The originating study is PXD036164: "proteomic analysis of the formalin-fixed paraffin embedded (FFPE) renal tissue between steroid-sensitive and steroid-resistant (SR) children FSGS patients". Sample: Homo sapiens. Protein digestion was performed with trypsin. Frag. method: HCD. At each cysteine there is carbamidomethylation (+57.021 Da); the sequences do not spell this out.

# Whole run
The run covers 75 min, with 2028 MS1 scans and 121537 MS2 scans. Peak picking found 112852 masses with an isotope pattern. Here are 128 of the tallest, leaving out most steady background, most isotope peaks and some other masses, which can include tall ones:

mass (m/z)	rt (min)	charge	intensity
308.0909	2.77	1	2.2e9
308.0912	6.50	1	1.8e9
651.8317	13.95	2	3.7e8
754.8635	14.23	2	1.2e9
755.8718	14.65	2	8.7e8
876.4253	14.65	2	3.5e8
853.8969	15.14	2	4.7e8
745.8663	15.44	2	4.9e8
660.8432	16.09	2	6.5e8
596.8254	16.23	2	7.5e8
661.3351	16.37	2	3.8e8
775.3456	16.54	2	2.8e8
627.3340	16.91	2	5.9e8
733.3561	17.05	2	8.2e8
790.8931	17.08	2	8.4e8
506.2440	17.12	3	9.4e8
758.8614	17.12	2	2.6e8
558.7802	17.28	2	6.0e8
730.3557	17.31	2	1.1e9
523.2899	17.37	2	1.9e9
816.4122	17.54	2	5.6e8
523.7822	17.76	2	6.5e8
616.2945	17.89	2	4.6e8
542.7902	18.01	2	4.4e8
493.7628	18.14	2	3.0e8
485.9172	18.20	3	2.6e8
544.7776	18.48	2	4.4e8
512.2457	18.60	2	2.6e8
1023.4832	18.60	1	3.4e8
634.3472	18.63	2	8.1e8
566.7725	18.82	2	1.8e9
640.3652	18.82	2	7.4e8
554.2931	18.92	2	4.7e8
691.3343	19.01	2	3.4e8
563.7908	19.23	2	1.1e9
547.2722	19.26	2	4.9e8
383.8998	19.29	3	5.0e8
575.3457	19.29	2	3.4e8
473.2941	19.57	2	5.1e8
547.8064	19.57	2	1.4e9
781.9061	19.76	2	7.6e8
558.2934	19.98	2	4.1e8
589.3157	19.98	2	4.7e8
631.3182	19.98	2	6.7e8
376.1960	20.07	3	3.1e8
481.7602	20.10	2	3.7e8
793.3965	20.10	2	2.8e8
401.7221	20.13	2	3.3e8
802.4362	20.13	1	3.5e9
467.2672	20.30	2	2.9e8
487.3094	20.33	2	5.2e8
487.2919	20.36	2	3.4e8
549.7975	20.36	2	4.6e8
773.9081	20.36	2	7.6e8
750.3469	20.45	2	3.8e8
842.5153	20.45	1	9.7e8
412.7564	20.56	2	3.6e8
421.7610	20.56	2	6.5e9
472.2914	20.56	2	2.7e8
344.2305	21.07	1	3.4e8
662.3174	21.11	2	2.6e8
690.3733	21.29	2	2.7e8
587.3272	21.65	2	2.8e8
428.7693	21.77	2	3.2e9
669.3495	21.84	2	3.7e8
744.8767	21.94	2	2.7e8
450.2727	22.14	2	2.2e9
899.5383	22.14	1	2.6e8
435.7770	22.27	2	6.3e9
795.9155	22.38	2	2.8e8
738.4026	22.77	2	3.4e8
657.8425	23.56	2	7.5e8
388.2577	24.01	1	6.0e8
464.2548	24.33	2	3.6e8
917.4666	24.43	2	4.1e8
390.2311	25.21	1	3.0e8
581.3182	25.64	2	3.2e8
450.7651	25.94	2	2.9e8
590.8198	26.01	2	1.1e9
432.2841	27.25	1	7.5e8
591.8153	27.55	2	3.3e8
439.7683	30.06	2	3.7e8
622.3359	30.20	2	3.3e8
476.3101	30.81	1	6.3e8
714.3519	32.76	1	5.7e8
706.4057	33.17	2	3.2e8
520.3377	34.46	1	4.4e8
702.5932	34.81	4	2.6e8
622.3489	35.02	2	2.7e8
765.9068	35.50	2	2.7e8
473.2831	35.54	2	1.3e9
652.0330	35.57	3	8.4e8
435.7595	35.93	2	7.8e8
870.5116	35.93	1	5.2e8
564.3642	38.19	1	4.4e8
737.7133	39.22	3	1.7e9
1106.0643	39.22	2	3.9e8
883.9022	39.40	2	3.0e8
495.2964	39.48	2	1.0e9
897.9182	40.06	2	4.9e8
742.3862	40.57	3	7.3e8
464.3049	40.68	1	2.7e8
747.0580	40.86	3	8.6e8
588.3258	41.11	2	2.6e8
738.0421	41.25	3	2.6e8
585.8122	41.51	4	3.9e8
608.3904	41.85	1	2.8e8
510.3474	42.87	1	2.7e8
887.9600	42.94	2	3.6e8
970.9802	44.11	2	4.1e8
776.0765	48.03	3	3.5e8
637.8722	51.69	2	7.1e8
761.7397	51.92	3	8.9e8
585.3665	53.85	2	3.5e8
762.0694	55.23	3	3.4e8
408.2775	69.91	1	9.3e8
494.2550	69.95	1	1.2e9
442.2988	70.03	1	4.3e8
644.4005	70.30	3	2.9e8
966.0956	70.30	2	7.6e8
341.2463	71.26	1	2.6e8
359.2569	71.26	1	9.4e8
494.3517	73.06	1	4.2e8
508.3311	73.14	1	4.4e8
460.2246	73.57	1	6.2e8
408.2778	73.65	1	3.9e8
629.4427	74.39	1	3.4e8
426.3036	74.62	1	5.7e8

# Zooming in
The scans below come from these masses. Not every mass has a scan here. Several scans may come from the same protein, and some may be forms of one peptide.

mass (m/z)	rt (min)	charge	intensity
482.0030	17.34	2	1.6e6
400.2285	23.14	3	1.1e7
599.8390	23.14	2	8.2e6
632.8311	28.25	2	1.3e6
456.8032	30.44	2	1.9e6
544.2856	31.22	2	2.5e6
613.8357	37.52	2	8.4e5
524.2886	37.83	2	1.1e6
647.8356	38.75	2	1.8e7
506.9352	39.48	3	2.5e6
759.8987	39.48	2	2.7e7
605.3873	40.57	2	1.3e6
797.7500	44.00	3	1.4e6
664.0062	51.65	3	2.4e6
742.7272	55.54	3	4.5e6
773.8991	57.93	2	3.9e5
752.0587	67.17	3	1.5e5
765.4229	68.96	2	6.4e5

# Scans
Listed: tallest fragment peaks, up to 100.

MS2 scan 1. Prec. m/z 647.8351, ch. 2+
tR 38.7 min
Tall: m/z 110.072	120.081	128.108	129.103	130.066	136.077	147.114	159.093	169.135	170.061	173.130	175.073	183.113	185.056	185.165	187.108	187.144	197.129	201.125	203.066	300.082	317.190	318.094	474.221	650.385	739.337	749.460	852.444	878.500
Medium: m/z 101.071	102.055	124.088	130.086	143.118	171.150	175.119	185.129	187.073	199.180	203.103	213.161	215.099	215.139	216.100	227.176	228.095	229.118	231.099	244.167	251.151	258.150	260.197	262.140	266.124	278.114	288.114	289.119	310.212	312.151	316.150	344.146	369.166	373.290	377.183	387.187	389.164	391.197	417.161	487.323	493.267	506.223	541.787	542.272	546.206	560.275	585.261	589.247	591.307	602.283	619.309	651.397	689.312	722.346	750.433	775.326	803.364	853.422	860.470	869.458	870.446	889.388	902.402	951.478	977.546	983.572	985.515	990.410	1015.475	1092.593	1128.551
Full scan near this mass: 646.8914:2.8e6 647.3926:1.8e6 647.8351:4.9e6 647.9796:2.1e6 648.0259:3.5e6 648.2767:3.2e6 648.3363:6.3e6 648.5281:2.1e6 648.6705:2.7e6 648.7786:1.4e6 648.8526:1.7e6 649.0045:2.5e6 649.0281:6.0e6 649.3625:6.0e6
Best candidate: DSDVEVYNIIK [0.99]
Source protein: Serine hydroxymethyltransferase, cytosolic (SHMT1, P34896)
Identified fragments:
ion	m/z
y1	147.114
y2	260.197
y4	487.323
y5	650.385
y6	749.460
y7	878.500
y9	1092.593
b2	203.066
b3	318.094
b4	417.161
b5	546.206
y1-H2O	129.103
y1-NH3	130.086
y5-NH3^2	317.190
b2-H2O	185.056
b3-H2O	300.082
a2	175.073
int. DVE	344.146
int. VYN	377.183
int. YNI	391.197
int. EVYN	506.223
immonium E	102.055
immonium Y	136.077

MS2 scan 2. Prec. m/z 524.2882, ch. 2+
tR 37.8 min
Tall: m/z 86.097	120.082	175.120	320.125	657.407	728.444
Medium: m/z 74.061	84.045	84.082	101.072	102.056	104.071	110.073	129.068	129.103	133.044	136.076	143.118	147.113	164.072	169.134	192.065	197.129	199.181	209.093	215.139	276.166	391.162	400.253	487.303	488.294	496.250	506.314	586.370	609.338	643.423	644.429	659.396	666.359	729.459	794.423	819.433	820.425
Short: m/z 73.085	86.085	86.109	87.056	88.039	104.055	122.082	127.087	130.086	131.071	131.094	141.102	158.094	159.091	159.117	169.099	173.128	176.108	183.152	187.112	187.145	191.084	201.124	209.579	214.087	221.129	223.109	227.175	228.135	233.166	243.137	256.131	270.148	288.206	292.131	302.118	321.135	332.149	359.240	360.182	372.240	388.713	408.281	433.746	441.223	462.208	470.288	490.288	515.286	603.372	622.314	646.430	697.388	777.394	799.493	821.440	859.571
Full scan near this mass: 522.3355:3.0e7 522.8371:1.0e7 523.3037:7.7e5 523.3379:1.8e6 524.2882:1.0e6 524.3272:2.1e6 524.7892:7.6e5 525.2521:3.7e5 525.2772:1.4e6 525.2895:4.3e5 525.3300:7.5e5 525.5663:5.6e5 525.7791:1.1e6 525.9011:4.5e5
Best candidate: (+27.99)-YQAAVQALR [0.90]
Source protein: Serine hydroxymethyltransferase, cytosolic (SHMT1, P34896)
Identified fragments:
ion	m/z
y1	175.120
y2	288.206
y3	359.240
y4	487.303
y5	586.370
y6	657.407
y7	728.444
b1	192.065
b2	320.125
b3	391.162
y1-NH3	158.094
b2-H2O	302.118
a1	164.072
a2	292.131
prec-H2O^2	515.286
immonium Q-NH3	84.045
immonium L/I	86.097
immonium Q	101.072
immonium Y	136.076

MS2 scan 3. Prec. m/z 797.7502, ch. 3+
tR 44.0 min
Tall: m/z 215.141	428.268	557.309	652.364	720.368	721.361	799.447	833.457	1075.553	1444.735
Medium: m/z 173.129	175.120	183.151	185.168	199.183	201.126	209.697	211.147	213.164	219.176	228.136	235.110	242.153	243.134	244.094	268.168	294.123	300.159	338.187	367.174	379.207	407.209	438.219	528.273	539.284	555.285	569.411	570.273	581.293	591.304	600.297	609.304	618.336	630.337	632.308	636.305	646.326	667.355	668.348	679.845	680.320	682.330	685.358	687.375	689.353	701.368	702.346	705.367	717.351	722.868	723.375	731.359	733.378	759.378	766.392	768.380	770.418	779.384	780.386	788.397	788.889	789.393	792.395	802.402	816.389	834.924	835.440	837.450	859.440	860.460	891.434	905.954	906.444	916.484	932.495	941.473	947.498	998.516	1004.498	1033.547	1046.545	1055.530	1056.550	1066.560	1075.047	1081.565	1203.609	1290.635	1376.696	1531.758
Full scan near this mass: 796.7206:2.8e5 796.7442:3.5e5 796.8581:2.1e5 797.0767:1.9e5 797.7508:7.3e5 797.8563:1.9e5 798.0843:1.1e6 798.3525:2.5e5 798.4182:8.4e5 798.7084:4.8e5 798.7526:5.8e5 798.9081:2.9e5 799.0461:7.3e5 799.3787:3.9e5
Best candidate: LEGPLAAAHSPGPCTVLYEGPVR [0.99]
Source protein: Aspartate dehydrogenase domain-containing protein (ASPDH, A6ND91)
Identified fragments:
ion	m/z
y1	175.120
y4	428.268
y5	557.309
y6	720.368
y7	833.457
y11	1290.635
y13	1444.735
y13^2	722.868
y14	1531.758
y14^2	766.392
y15^2	834.924
y17^2	905.954
y18^2	941.473
y20^2	1046.545
y21^2	1075.047
b2	243.134
b3	300.159
b7	652.364
b9	860.460
b10	947.498
b14^2	679.845
y5-H2O	539.284
y6-H2O	702.346
y21-NH3^2	1066.560
b15-H2O^2	721.361
a2	215.141
int. GPL	268.168
int. AAHS	367.174
y13^2 iso1	723.375
y21^2 iso1	1075.553

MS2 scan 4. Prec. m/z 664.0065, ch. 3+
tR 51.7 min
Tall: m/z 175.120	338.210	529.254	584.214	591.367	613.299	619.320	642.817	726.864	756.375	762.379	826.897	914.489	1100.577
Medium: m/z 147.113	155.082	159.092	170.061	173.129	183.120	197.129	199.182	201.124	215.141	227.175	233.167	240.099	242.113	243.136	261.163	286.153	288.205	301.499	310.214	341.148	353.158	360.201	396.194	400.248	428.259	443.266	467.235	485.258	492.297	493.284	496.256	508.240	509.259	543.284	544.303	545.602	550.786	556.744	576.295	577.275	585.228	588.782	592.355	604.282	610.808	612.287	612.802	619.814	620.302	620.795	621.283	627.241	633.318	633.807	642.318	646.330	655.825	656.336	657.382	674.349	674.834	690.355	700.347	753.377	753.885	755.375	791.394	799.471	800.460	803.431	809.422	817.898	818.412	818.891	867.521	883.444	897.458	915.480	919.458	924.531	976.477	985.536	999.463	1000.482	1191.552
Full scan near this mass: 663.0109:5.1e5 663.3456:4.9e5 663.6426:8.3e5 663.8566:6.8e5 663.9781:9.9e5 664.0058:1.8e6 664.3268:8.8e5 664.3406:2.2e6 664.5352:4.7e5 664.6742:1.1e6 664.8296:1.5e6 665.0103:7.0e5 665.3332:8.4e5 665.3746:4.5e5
Best candidate: (-17.03)-QLLEASQHWDHAVFVAR [0.99]
Source protein: Aspartate dehydrogenase domain-containing protein (ASPDH, A6ND91)
Identified fragments:
ion	m/z
y1	175.120
y4	492.297
y5	591.367
y7	799.471
y8	914.489
y9	1100.577
y9^2	550.786
y10^2	619.320
y12^2	726.864
y13^2	762.379
y14^2	826.897
y15^2	883.444
b3	338.210
b7	753.377
b10	1191.552
y8-NH3	897.458
y10-NH3^2	610.808
y11-H2O^2	674.349
y11-NH3^2	674.834
y14-H2O^2	817.898
a2	197.129
a3	310.214
int. SQH	353.158
immonium W	159.092

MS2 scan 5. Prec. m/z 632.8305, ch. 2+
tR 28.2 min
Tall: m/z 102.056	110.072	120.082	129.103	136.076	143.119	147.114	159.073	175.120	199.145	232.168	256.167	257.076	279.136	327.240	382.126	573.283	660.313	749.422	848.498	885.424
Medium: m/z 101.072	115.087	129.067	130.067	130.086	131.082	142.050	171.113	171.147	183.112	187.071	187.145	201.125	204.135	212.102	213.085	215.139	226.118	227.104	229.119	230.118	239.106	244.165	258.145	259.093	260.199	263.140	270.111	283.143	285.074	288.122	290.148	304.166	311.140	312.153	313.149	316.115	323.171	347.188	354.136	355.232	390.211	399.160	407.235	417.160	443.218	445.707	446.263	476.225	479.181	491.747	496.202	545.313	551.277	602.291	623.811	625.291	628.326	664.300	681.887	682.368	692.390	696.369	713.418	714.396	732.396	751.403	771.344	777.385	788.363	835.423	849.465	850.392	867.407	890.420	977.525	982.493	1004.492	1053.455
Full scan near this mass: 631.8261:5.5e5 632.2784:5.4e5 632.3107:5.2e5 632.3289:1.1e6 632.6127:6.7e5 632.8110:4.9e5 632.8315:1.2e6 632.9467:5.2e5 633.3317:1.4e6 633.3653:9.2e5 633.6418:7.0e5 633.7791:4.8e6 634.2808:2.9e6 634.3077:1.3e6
Best candidate: unassigned

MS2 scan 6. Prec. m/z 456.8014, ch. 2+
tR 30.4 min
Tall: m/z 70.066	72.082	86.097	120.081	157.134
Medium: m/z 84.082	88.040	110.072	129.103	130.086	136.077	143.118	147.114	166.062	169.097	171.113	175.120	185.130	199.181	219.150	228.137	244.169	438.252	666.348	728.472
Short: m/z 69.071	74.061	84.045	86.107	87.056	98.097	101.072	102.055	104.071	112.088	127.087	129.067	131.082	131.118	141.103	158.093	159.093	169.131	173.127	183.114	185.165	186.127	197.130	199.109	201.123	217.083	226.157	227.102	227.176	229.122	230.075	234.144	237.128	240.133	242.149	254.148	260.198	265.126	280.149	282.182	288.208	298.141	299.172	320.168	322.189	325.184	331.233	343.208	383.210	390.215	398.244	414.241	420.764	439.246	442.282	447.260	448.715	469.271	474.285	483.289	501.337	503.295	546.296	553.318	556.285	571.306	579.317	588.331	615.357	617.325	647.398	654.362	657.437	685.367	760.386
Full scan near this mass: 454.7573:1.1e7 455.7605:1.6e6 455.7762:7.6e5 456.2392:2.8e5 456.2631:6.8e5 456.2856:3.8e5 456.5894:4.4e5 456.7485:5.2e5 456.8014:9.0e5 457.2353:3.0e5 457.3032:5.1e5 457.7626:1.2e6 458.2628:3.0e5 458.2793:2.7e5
Best candidate: AIAGVAVALK [0.80]
Source protein: Serine hydroxymethyltransferase, cytosolic (SHMT1, P34896), if the peptide is right
Identified fragments:
ion	m/z
y1	147.114
y2	260.198
y3	331.233
y5	501.337
y7	657.437
y8	728.472
b2	185.130
b6	483.289
y1-H2O	129.103
y1-NH3	130.086
a2	157.134
int. AGV	228.137
int. IAG	242.149
int. AGVA	299.172
immonium V	72.082
immonium K-NH3	84.082
immonium L/I	86.097

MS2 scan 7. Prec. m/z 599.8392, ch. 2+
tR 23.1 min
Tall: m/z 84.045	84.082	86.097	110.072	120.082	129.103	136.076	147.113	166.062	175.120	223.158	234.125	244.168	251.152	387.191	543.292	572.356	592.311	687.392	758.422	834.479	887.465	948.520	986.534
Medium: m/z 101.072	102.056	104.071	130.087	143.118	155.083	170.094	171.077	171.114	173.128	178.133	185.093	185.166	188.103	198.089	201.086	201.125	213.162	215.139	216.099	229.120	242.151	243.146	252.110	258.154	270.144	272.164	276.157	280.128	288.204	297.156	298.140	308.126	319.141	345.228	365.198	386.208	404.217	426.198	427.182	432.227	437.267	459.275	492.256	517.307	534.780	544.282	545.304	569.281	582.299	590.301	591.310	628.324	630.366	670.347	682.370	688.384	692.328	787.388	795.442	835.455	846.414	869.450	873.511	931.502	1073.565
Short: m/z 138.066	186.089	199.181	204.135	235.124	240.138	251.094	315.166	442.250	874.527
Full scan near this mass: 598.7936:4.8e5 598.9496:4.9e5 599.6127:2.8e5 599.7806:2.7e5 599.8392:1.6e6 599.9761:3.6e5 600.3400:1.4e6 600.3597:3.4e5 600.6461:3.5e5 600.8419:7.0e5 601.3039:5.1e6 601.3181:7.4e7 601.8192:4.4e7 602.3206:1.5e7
Best candidate: IHNFGLIQEK [0.99]
Source protein: Very long-chain specific acyl-CoA dehydrogenase, mitochondrial (ACADVL, P49748)
Identified fragments:
ion	m/z
y1	147.113
y2	276.157
y3	404.217
y4	517.307
y6	687.392
y7	834.479
y8	948.520
y9^2	543.292
b2	251.152
b3	365.198
b5	569.281
b6	682.370
b7	795.442
y1-H2O	129.103
y1-NH3	130.087
y3-H2O	386.208
y3-NH3	387.191
y8-NH3	931.502
y9-NH3^2	534.780
a2	223.158
prec-NH3^2	591.310
int. GL-CO	143.118
int. GL	171.114
int. IQ	242.151
int. HN	252.110
int. NFG	319.141
int. NFGL	432.227
immonium E-H2O	84.045
immonium K-NH3	84.082
immonium L/I	86.097
immonium Q	101.072
immonium E	102.056
immonium H	110.072
immonium F	120.082

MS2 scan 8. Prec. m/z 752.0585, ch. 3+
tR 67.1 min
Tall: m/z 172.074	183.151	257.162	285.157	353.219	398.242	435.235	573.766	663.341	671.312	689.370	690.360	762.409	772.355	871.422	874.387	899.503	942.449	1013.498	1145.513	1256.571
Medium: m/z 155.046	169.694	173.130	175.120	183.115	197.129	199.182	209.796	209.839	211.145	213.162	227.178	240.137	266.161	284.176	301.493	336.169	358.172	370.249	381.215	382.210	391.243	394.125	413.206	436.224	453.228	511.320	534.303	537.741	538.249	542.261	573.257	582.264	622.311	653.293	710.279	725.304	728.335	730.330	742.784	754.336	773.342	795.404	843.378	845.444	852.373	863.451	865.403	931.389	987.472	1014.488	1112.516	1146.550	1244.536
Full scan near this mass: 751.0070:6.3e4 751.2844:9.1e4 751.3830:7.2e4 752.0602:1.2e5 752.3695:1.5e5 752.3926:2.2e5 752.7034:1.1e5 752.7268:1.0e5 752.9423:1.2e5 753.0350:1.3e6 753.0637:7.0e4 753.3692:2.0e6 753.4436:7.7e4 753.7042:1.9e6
Best candidate: unknown

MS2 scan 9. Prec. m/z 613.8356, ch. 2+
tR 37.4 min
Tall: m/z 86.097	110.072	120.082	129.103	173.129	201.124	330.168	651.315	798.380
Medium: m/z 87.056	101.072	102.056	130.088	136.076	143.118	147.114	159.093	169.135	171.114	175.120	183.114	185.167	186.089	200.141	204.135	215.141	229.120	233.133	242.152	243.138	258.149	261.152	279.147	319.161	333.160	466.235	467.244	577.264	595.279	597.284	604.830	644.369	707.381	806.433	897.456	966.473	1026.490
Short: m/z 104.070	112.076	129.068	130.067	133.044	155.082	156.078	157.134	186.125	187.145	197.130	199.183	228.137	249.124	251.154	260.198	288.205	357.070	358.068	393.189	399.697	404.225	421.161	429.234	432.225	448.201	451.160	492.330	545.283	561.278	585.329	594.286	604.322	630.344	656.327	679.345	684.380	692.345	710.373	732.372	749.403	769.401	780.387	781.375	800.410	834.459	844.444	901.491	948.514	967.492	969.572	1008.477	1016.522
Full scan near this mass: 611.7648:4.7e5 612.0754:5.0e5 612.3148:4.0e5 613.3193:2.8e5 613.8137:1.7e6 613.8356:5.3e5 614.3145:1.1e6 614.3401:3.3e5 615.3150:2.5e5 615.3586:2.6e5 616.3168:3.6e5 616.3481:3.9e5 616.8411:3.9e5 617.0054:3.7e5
Best candidate: no reliable match

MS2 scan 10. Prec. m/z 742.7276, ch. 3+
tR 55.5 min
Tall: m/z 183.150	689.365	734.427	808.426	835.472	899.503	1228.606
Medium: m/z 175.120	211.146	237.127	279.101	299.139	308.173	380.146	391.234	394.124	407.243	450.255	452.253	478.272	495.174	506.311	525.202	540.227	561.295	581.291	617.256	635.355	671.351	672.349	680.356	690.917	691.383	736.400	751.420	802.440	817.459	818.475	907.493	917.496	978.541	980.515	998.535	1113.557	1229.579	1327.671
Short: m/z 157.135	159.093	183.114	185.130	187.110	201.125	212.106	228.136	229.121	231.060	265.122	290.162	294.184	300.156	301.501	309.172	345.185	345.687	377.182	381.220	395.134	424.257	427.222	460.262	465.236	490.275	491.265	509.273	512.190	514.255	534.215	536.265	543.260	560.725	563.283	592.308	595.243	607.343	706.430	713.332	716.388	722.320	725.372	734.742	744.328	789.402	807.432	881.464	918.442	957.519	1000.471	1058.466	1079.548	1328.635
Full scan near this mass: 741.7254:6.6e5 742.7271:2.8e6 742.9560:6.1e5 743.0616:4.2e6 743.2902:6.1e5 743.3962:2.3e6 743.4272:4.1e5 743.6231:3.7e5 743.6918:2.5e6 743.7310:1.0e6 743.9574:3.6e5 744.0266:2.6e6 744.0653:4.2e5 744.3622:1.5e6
Best candidate: GLHVVEVTYDDVPIPNSPFK [0.99]
Source protein: Filamin-B (FLNB, O75369)
Identified fragments:
ion	m/z
y2	294.184
y3	391.234
y4	478.272
y5	592.308
y6	689.365
y6^2	345.185
y7	802.440
y8	899.503
y8^2	450.255
b3	308.173
b4	407.243
b5	506.311
b6	635.355
b7	734.427
b8	835.472
b9	998.535
b10	1113.557
b11	1228.606
b12	1327.671
y4-H2O	460.262
y6-H2O	671.351
y6-NH3	672.349
b3-H2O	290.162
b6-H2O^2	309.172
b8-H2O	817.459
b9-H2O	980.515
a7	706.430
int. VT-H2O	183.114
int. PI-CO	183.150
int. VT	201.125
int. PI	211.146
int. PN	212.106
int. VE	229.121
int. DD	231.060
int. TY	265.122
int. YD	279.101
int. PNS	299.139
int. TYD	380.146
int. YDD	394.124
int. TYDD	495.174
int. PIPNS	509.273
int. PNSPF	543.260

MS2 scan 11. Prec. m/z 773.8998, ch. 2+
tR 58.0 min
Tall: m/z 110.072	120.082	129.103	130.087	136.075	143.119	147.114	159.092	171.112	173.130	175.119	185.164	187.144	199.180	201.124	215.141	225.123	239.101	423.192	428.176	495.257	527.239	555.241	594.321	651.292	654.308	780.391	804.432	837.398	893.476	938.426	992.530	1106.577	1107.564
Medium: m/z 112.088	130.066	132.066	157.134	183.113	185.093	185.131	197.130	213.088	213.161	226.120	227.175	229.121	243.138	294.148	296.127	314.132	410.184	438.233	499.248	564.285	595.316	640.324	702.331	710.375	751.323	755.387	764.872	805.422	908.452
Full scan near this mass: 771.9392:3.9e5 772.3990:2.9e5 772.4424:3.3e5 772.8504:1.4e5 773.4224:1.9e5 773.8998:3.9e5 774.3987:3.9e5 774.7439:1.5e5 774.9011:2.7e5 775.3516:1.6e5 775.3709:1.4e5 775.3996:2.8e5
Best candidate: (+27.99)-VPSENVLGEVGSGFK [0.90]
Source protein: Very long-chain specific acyl-CoA dehydrogenase, mitochondrial (ACADVL, P49748)
Identified fragments:
ion	m/z
y1	147.114
y4	438.233
y5	495.257
y6	594.321
y8	780.391
y9	893.476
y10	992.530
y11	1106.577
b2	225.123
b5	555.241
b6	654.308
y1-H2O	129.103
y1-NH3	130.087
b3-H2O	294.148
b4-H2O	423.192
a2	197.130
prec-H2O^2	764.872
int. PSEN	428.176
immonium F	120.082

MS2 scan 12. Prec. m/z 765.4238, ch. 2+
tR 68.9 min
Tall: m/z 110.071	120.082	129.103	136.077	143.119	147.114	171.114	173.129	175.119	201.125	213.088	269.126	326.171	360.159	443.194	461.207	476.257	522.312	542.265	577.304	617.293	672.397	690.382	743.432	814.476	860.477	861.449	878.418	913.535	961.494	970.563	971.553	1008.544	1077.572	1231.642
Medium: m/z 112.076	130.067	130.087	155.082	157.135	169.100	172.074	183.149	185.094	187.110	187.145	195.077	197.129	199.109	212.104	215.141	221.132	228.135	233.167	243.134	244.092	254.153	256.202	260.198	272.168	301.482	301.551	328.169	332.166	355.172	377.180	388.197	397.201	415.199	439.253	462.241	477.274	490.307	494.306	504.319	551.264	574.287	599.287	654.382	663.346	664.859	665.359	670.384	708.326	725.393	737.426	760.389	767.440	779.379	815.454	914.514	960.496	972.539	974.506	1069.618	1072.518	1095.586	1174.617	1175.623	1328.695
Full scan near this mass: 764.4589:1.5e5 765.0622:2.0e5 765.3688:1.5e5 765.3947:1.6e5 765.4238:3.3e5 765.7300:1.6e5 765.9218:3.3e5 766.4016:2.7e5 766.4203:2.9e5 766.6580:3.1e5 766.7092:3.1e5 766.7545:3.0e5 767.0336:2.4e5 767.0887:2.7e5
Best candidate: (+27.99)-SPFTVGVAAPLDLSK [0.85]
Source protein: Filamin-B (FLNB, O75369)
Identified fragments:
ion	m/z
y1	147.114
y6	672.397
y7	743.432
y8	814.476
y9	913.535
y10	970.563
y11	1069.618
b2	213.088
b3	360.159
b4	461.207
b6	617.293
y1-H2O	129.103
y1-NH3	130.087
y6-H2O	654.382
y10-NH3^2	477.274
b2-H2O	195.077
b4-H2O	443.194
b5-H2O	542.265
b6-H2O	599.287
a2	185.094
a3	332.166
int. GVA	228.135
int. PLD	326.171
immonium F	120.082

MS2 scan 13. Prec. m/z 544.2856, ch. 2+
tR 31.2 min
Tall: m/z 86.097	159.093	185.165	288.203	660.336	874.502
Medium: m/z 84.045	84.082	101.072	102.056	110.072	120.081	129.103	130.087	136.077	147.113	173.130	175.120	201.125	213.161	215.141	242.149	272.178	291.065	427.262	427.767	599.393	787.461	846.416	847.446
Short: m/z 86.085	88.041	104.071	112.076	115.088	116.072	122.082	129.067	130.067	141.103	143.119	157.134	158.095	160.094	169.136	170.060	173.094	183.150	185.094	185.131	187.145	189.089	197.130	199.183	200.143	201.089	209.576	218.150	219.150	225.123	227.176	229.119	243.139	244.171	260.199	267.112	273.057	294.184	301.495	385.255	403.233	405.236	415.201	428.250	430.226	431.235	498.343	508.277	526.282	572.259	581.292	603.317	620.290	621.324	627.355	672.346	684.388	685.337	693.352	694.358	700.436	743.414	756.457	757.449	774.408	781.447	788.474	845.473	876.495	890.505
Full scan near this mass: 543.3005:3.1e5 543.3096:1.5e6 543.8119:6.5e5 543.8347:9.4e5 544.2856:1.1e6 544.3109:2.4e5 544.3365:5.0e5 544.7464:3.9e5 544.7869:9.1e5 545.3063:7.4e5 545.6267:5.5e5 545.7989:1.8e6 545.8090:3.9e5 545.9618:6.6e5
Best candidate: GALWGAEDIR [0.99]
Source protein: Aspartate dehydrogenase domain-containing protein (ASPDH, A6ND91)
Identified fragments:
ion	m/z
y1	175.120
y2	288.203
y3	403.233
y5	603.317
y6	660.336
y7	846.416
b2	129.067
b3	242.149
b7	685.337
y1-NH3	158.095
y7-NH3^2	415.201
a2	101.072
immonium E-H2O	84.045
immonium L/I	86.097
immonium D	88.041
immonium E	102.056
immonium W	159.093
immonium W iso1	160.094
Another precursor seems to contribute: VLSSTTLLPR, charge 2, m/z 543.83; its peaks: b2 213.161, y3 385.255, y4 498.343, y5 599.393, y6 700.436, y8 874.502

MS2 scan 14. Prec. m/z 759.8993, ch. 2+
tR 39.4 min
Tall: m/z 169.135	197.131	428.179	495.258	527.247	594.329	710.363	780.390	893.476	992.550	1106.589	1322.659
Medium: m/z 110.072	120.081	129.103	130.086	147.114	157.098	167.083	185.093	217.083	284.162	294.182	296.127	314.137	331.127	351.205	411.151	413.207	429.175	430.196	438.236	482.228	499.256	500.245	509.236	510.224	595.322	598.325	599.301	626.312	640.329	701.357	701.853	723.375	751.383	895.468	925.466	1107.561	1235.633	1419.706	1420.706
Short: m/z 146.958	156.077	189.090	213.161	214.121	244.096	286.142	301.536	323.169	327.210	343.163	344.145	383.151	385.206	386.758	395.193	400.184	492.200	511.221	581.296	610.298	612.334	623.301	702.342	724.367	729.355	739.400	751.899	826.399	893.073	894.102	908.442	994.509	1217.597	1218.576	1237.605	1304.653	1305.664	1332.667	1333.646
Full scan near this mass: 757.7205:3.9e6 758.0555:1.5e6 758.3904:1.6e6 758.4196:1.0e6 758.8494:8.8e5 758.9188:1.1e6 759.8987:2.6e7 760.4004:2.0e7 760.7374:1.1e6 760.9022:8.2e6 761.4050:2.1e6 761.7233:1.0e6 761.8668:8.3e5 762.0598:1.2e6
Compared with scan 11, the neutral mass is about 28.00 Da lighter. The peaks in common include scan 11's y1, y4, y5, y6, y8, y9, y10 and y11. Moved by the same mass: scan 11's b5 to 527.247, b6 to 626.312.
Best candidate: VPSENVLGEVGSGFK [0.99]
Source protein: Very long-chain specific acyl-CoA dehydrogenase, mitochondrial (ACADVL, P49748)
Identified fragments:
ion	m/z
y1	147.114
y2	294.182
y3	351.205
y4	438.236
y5	495.258
y6	594.329
y7	723.375
y8	780.390
y9	893.476
y10	992.550
y11	1106.589
y12	1235.633
y13	1322.659
y14	1419.706
y14^2	710.363
b2	197.131
b3	284.162
b4	413.207
b5	527.247
b6	626.312
b7	739.400
b9	925.466
y1-H2O	129.103
y1-NH3	130.086
y13-H2O	1304.653
y14-H2O^2	701.357
y14-NH3^2	701.853
b4-H2O	395.193
b5-H2O	509.236
b5-NH3	510.224
b9-NH3	908.442
a2	169.135
a5	499.256
a6	598.325
prec-NH3^2	751.383
int. VG	157.098
int. PS-H2O	167.083
int. PS	185.093
int. VL	213.161
int. NV	214.121
int. SE	217.083
int. GEV	286.142
int. PSE-H2O	296.127
int. PSE	314.137
int. SEN	331.127
int. ENV	343.163
int. PSEN	428.179
int. SENV	430.196
int. PSENVL	640.329
immonium F	120.081
y13-H2O iso1	1305.664
y14 iso1	1420.706

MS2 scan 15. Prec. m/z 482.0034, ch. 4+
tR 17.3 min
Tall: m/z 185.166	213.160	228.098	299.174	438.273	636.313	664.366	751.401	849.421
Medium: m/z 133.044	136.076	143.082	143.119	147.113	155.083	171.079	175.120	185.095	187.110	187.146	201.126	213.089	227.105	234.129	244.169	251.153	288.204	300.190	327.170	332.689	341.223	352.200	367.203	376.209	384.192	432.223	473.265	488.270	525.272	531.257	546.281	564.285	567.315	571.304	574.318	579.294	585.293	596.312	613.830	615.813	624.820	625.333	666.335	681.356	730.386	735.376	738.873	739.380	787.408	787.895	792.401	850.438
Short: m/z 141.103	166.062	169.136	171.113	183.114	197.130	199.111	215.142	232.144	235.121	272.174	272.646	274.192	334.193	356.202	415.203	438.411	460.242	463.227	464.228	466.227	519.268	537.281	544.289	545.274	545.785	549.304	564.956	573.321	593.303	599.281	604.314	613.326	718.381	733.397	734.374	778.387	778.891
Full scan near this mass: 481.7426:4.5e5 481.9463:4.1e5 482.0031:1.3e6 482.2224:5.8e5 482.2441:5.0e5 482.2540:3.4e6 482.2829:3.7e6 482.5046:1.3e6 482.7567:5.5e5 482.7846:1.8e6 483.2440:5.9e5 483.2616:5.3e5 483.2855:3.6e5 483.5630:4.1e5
Best candidate: unassigned

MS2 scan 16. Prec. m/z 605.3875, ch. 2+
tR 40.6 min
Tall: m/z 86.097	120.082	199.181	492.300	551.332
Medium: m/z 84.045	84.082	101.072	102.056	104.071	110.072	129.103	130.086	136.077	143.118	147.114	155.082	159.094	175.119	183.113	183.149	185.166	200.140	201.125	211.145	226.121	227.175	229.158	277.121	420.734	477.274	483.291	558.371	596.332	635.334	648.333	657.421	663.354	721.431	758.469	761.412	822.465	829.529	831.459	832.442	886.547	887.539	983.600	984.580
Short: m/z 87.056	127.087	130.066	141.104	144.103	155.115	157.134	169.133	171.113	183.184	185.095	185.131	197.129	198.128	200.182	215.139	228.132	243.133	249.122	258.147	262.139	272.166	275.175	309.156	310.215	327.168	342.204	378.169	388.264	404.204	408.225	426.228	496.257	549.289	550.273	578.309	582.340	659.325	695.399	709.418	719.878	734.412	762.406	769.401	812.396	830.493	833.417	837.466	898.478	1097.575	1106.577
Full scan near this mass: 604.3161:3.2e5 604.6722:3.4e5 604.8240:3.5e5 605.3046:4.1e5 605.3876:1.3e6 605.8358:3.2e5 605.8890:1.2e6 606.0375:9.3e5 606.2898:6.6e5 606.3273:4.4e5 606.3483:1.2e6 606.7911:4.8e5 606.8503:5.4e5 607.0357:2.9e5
Best candidate: LIPGATVGLLQK [0.99]
Source protein: Integrin beta-6 (ITGB6, P18564)
Identified fragments:
ion	m/z
y1	147.114
y2	275.175
y3	388.264
y5	558.371
y6	657.421
y7	758.469
y8	829.529
y9	886.547
y10	983.600
y10^2	492.300
b2	227.175
b8	709.418
y1-H2O	129.103
y1-NH3	130.086
y2-NH3	258.147
y10-H2O^2	483.291
a2	199.181
int. PGA	226.121
int. PGAT	327.168
immonium Q-NH3	84.045
immonium K-NH3	84.082
immonium L/I	86.097
immonium Q	101.072

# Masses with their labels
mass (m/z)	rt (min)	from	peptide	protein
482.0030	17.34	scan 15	not assigned	-
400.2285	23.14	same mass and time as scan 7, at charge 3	IHNFGLIQEK	ACADVL
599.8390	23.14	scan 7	IHNFGLIQEK	ACADVL
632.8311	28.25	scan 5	not assigned	-
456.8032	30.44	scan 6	AIAGVAVALK (uncertain)	SHMT1, if the peptide is right
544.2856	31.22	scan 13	GALWGAEDIR	ASPDH
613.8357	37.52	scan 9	not assigned	-
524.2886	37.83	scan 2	(+27.99)-YQAAVQALR	SHMT1
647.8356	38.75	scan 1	DSDVEVYNIIK	SHMT1
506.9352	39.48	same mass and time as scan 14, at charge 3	VPSENVLGEVGSGFK	ACADVL
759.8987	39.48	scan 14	VPSENVLGEVGSGFK	ACADVL
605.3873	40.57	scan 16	LIPGATVGLLQK	ITGB6
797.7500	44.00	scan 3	LEGPLAAAHSPGPCTVLYEGPVR	ASPDH
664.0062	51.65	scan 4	(-17.03)-QLLEASQHWDHAVFVAR	ASPDH
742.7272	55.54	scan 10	GLHVVEVTYDDVPIPNSPFK	FLNB
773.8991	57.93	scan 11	(+27.99)-VPSENVLGEVGSGFK	ACADVL
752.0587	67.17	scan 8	not assigned	-
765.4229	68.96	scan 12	(+27.99)-SPFTVGVAAPLDLSK	FLNB

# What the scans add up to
- Scans 1 and 2: 2 peptides of Serine hydroxymethyltransferase, cytosolic (SHMT1, P34896). These scans cover residues 28-38 and 457-465 of its 483 residues. Scan 6 may belong here too.
- Scans 3, 4 and 13: 3 peptides of Aspartate dehydrogenase domain-containing protein (ASPDH, A6ND91). These scans cover residues 109-135 and 159-181 of its 283 residues.
- Scans 7, 11 and 14: 2 peptides of Very long-chain specific acyl-CoA dehydrogenase, mitochondrial (ACADVL, P49748). These scans cover residues 317-331 and 373-382 of its 655 residues.
- Scans 10 and 12: 2 peptides of Filamin-B (FLNB, O75369). These scans cover residues 932-946 and 1300-1319 of its 2602 residues.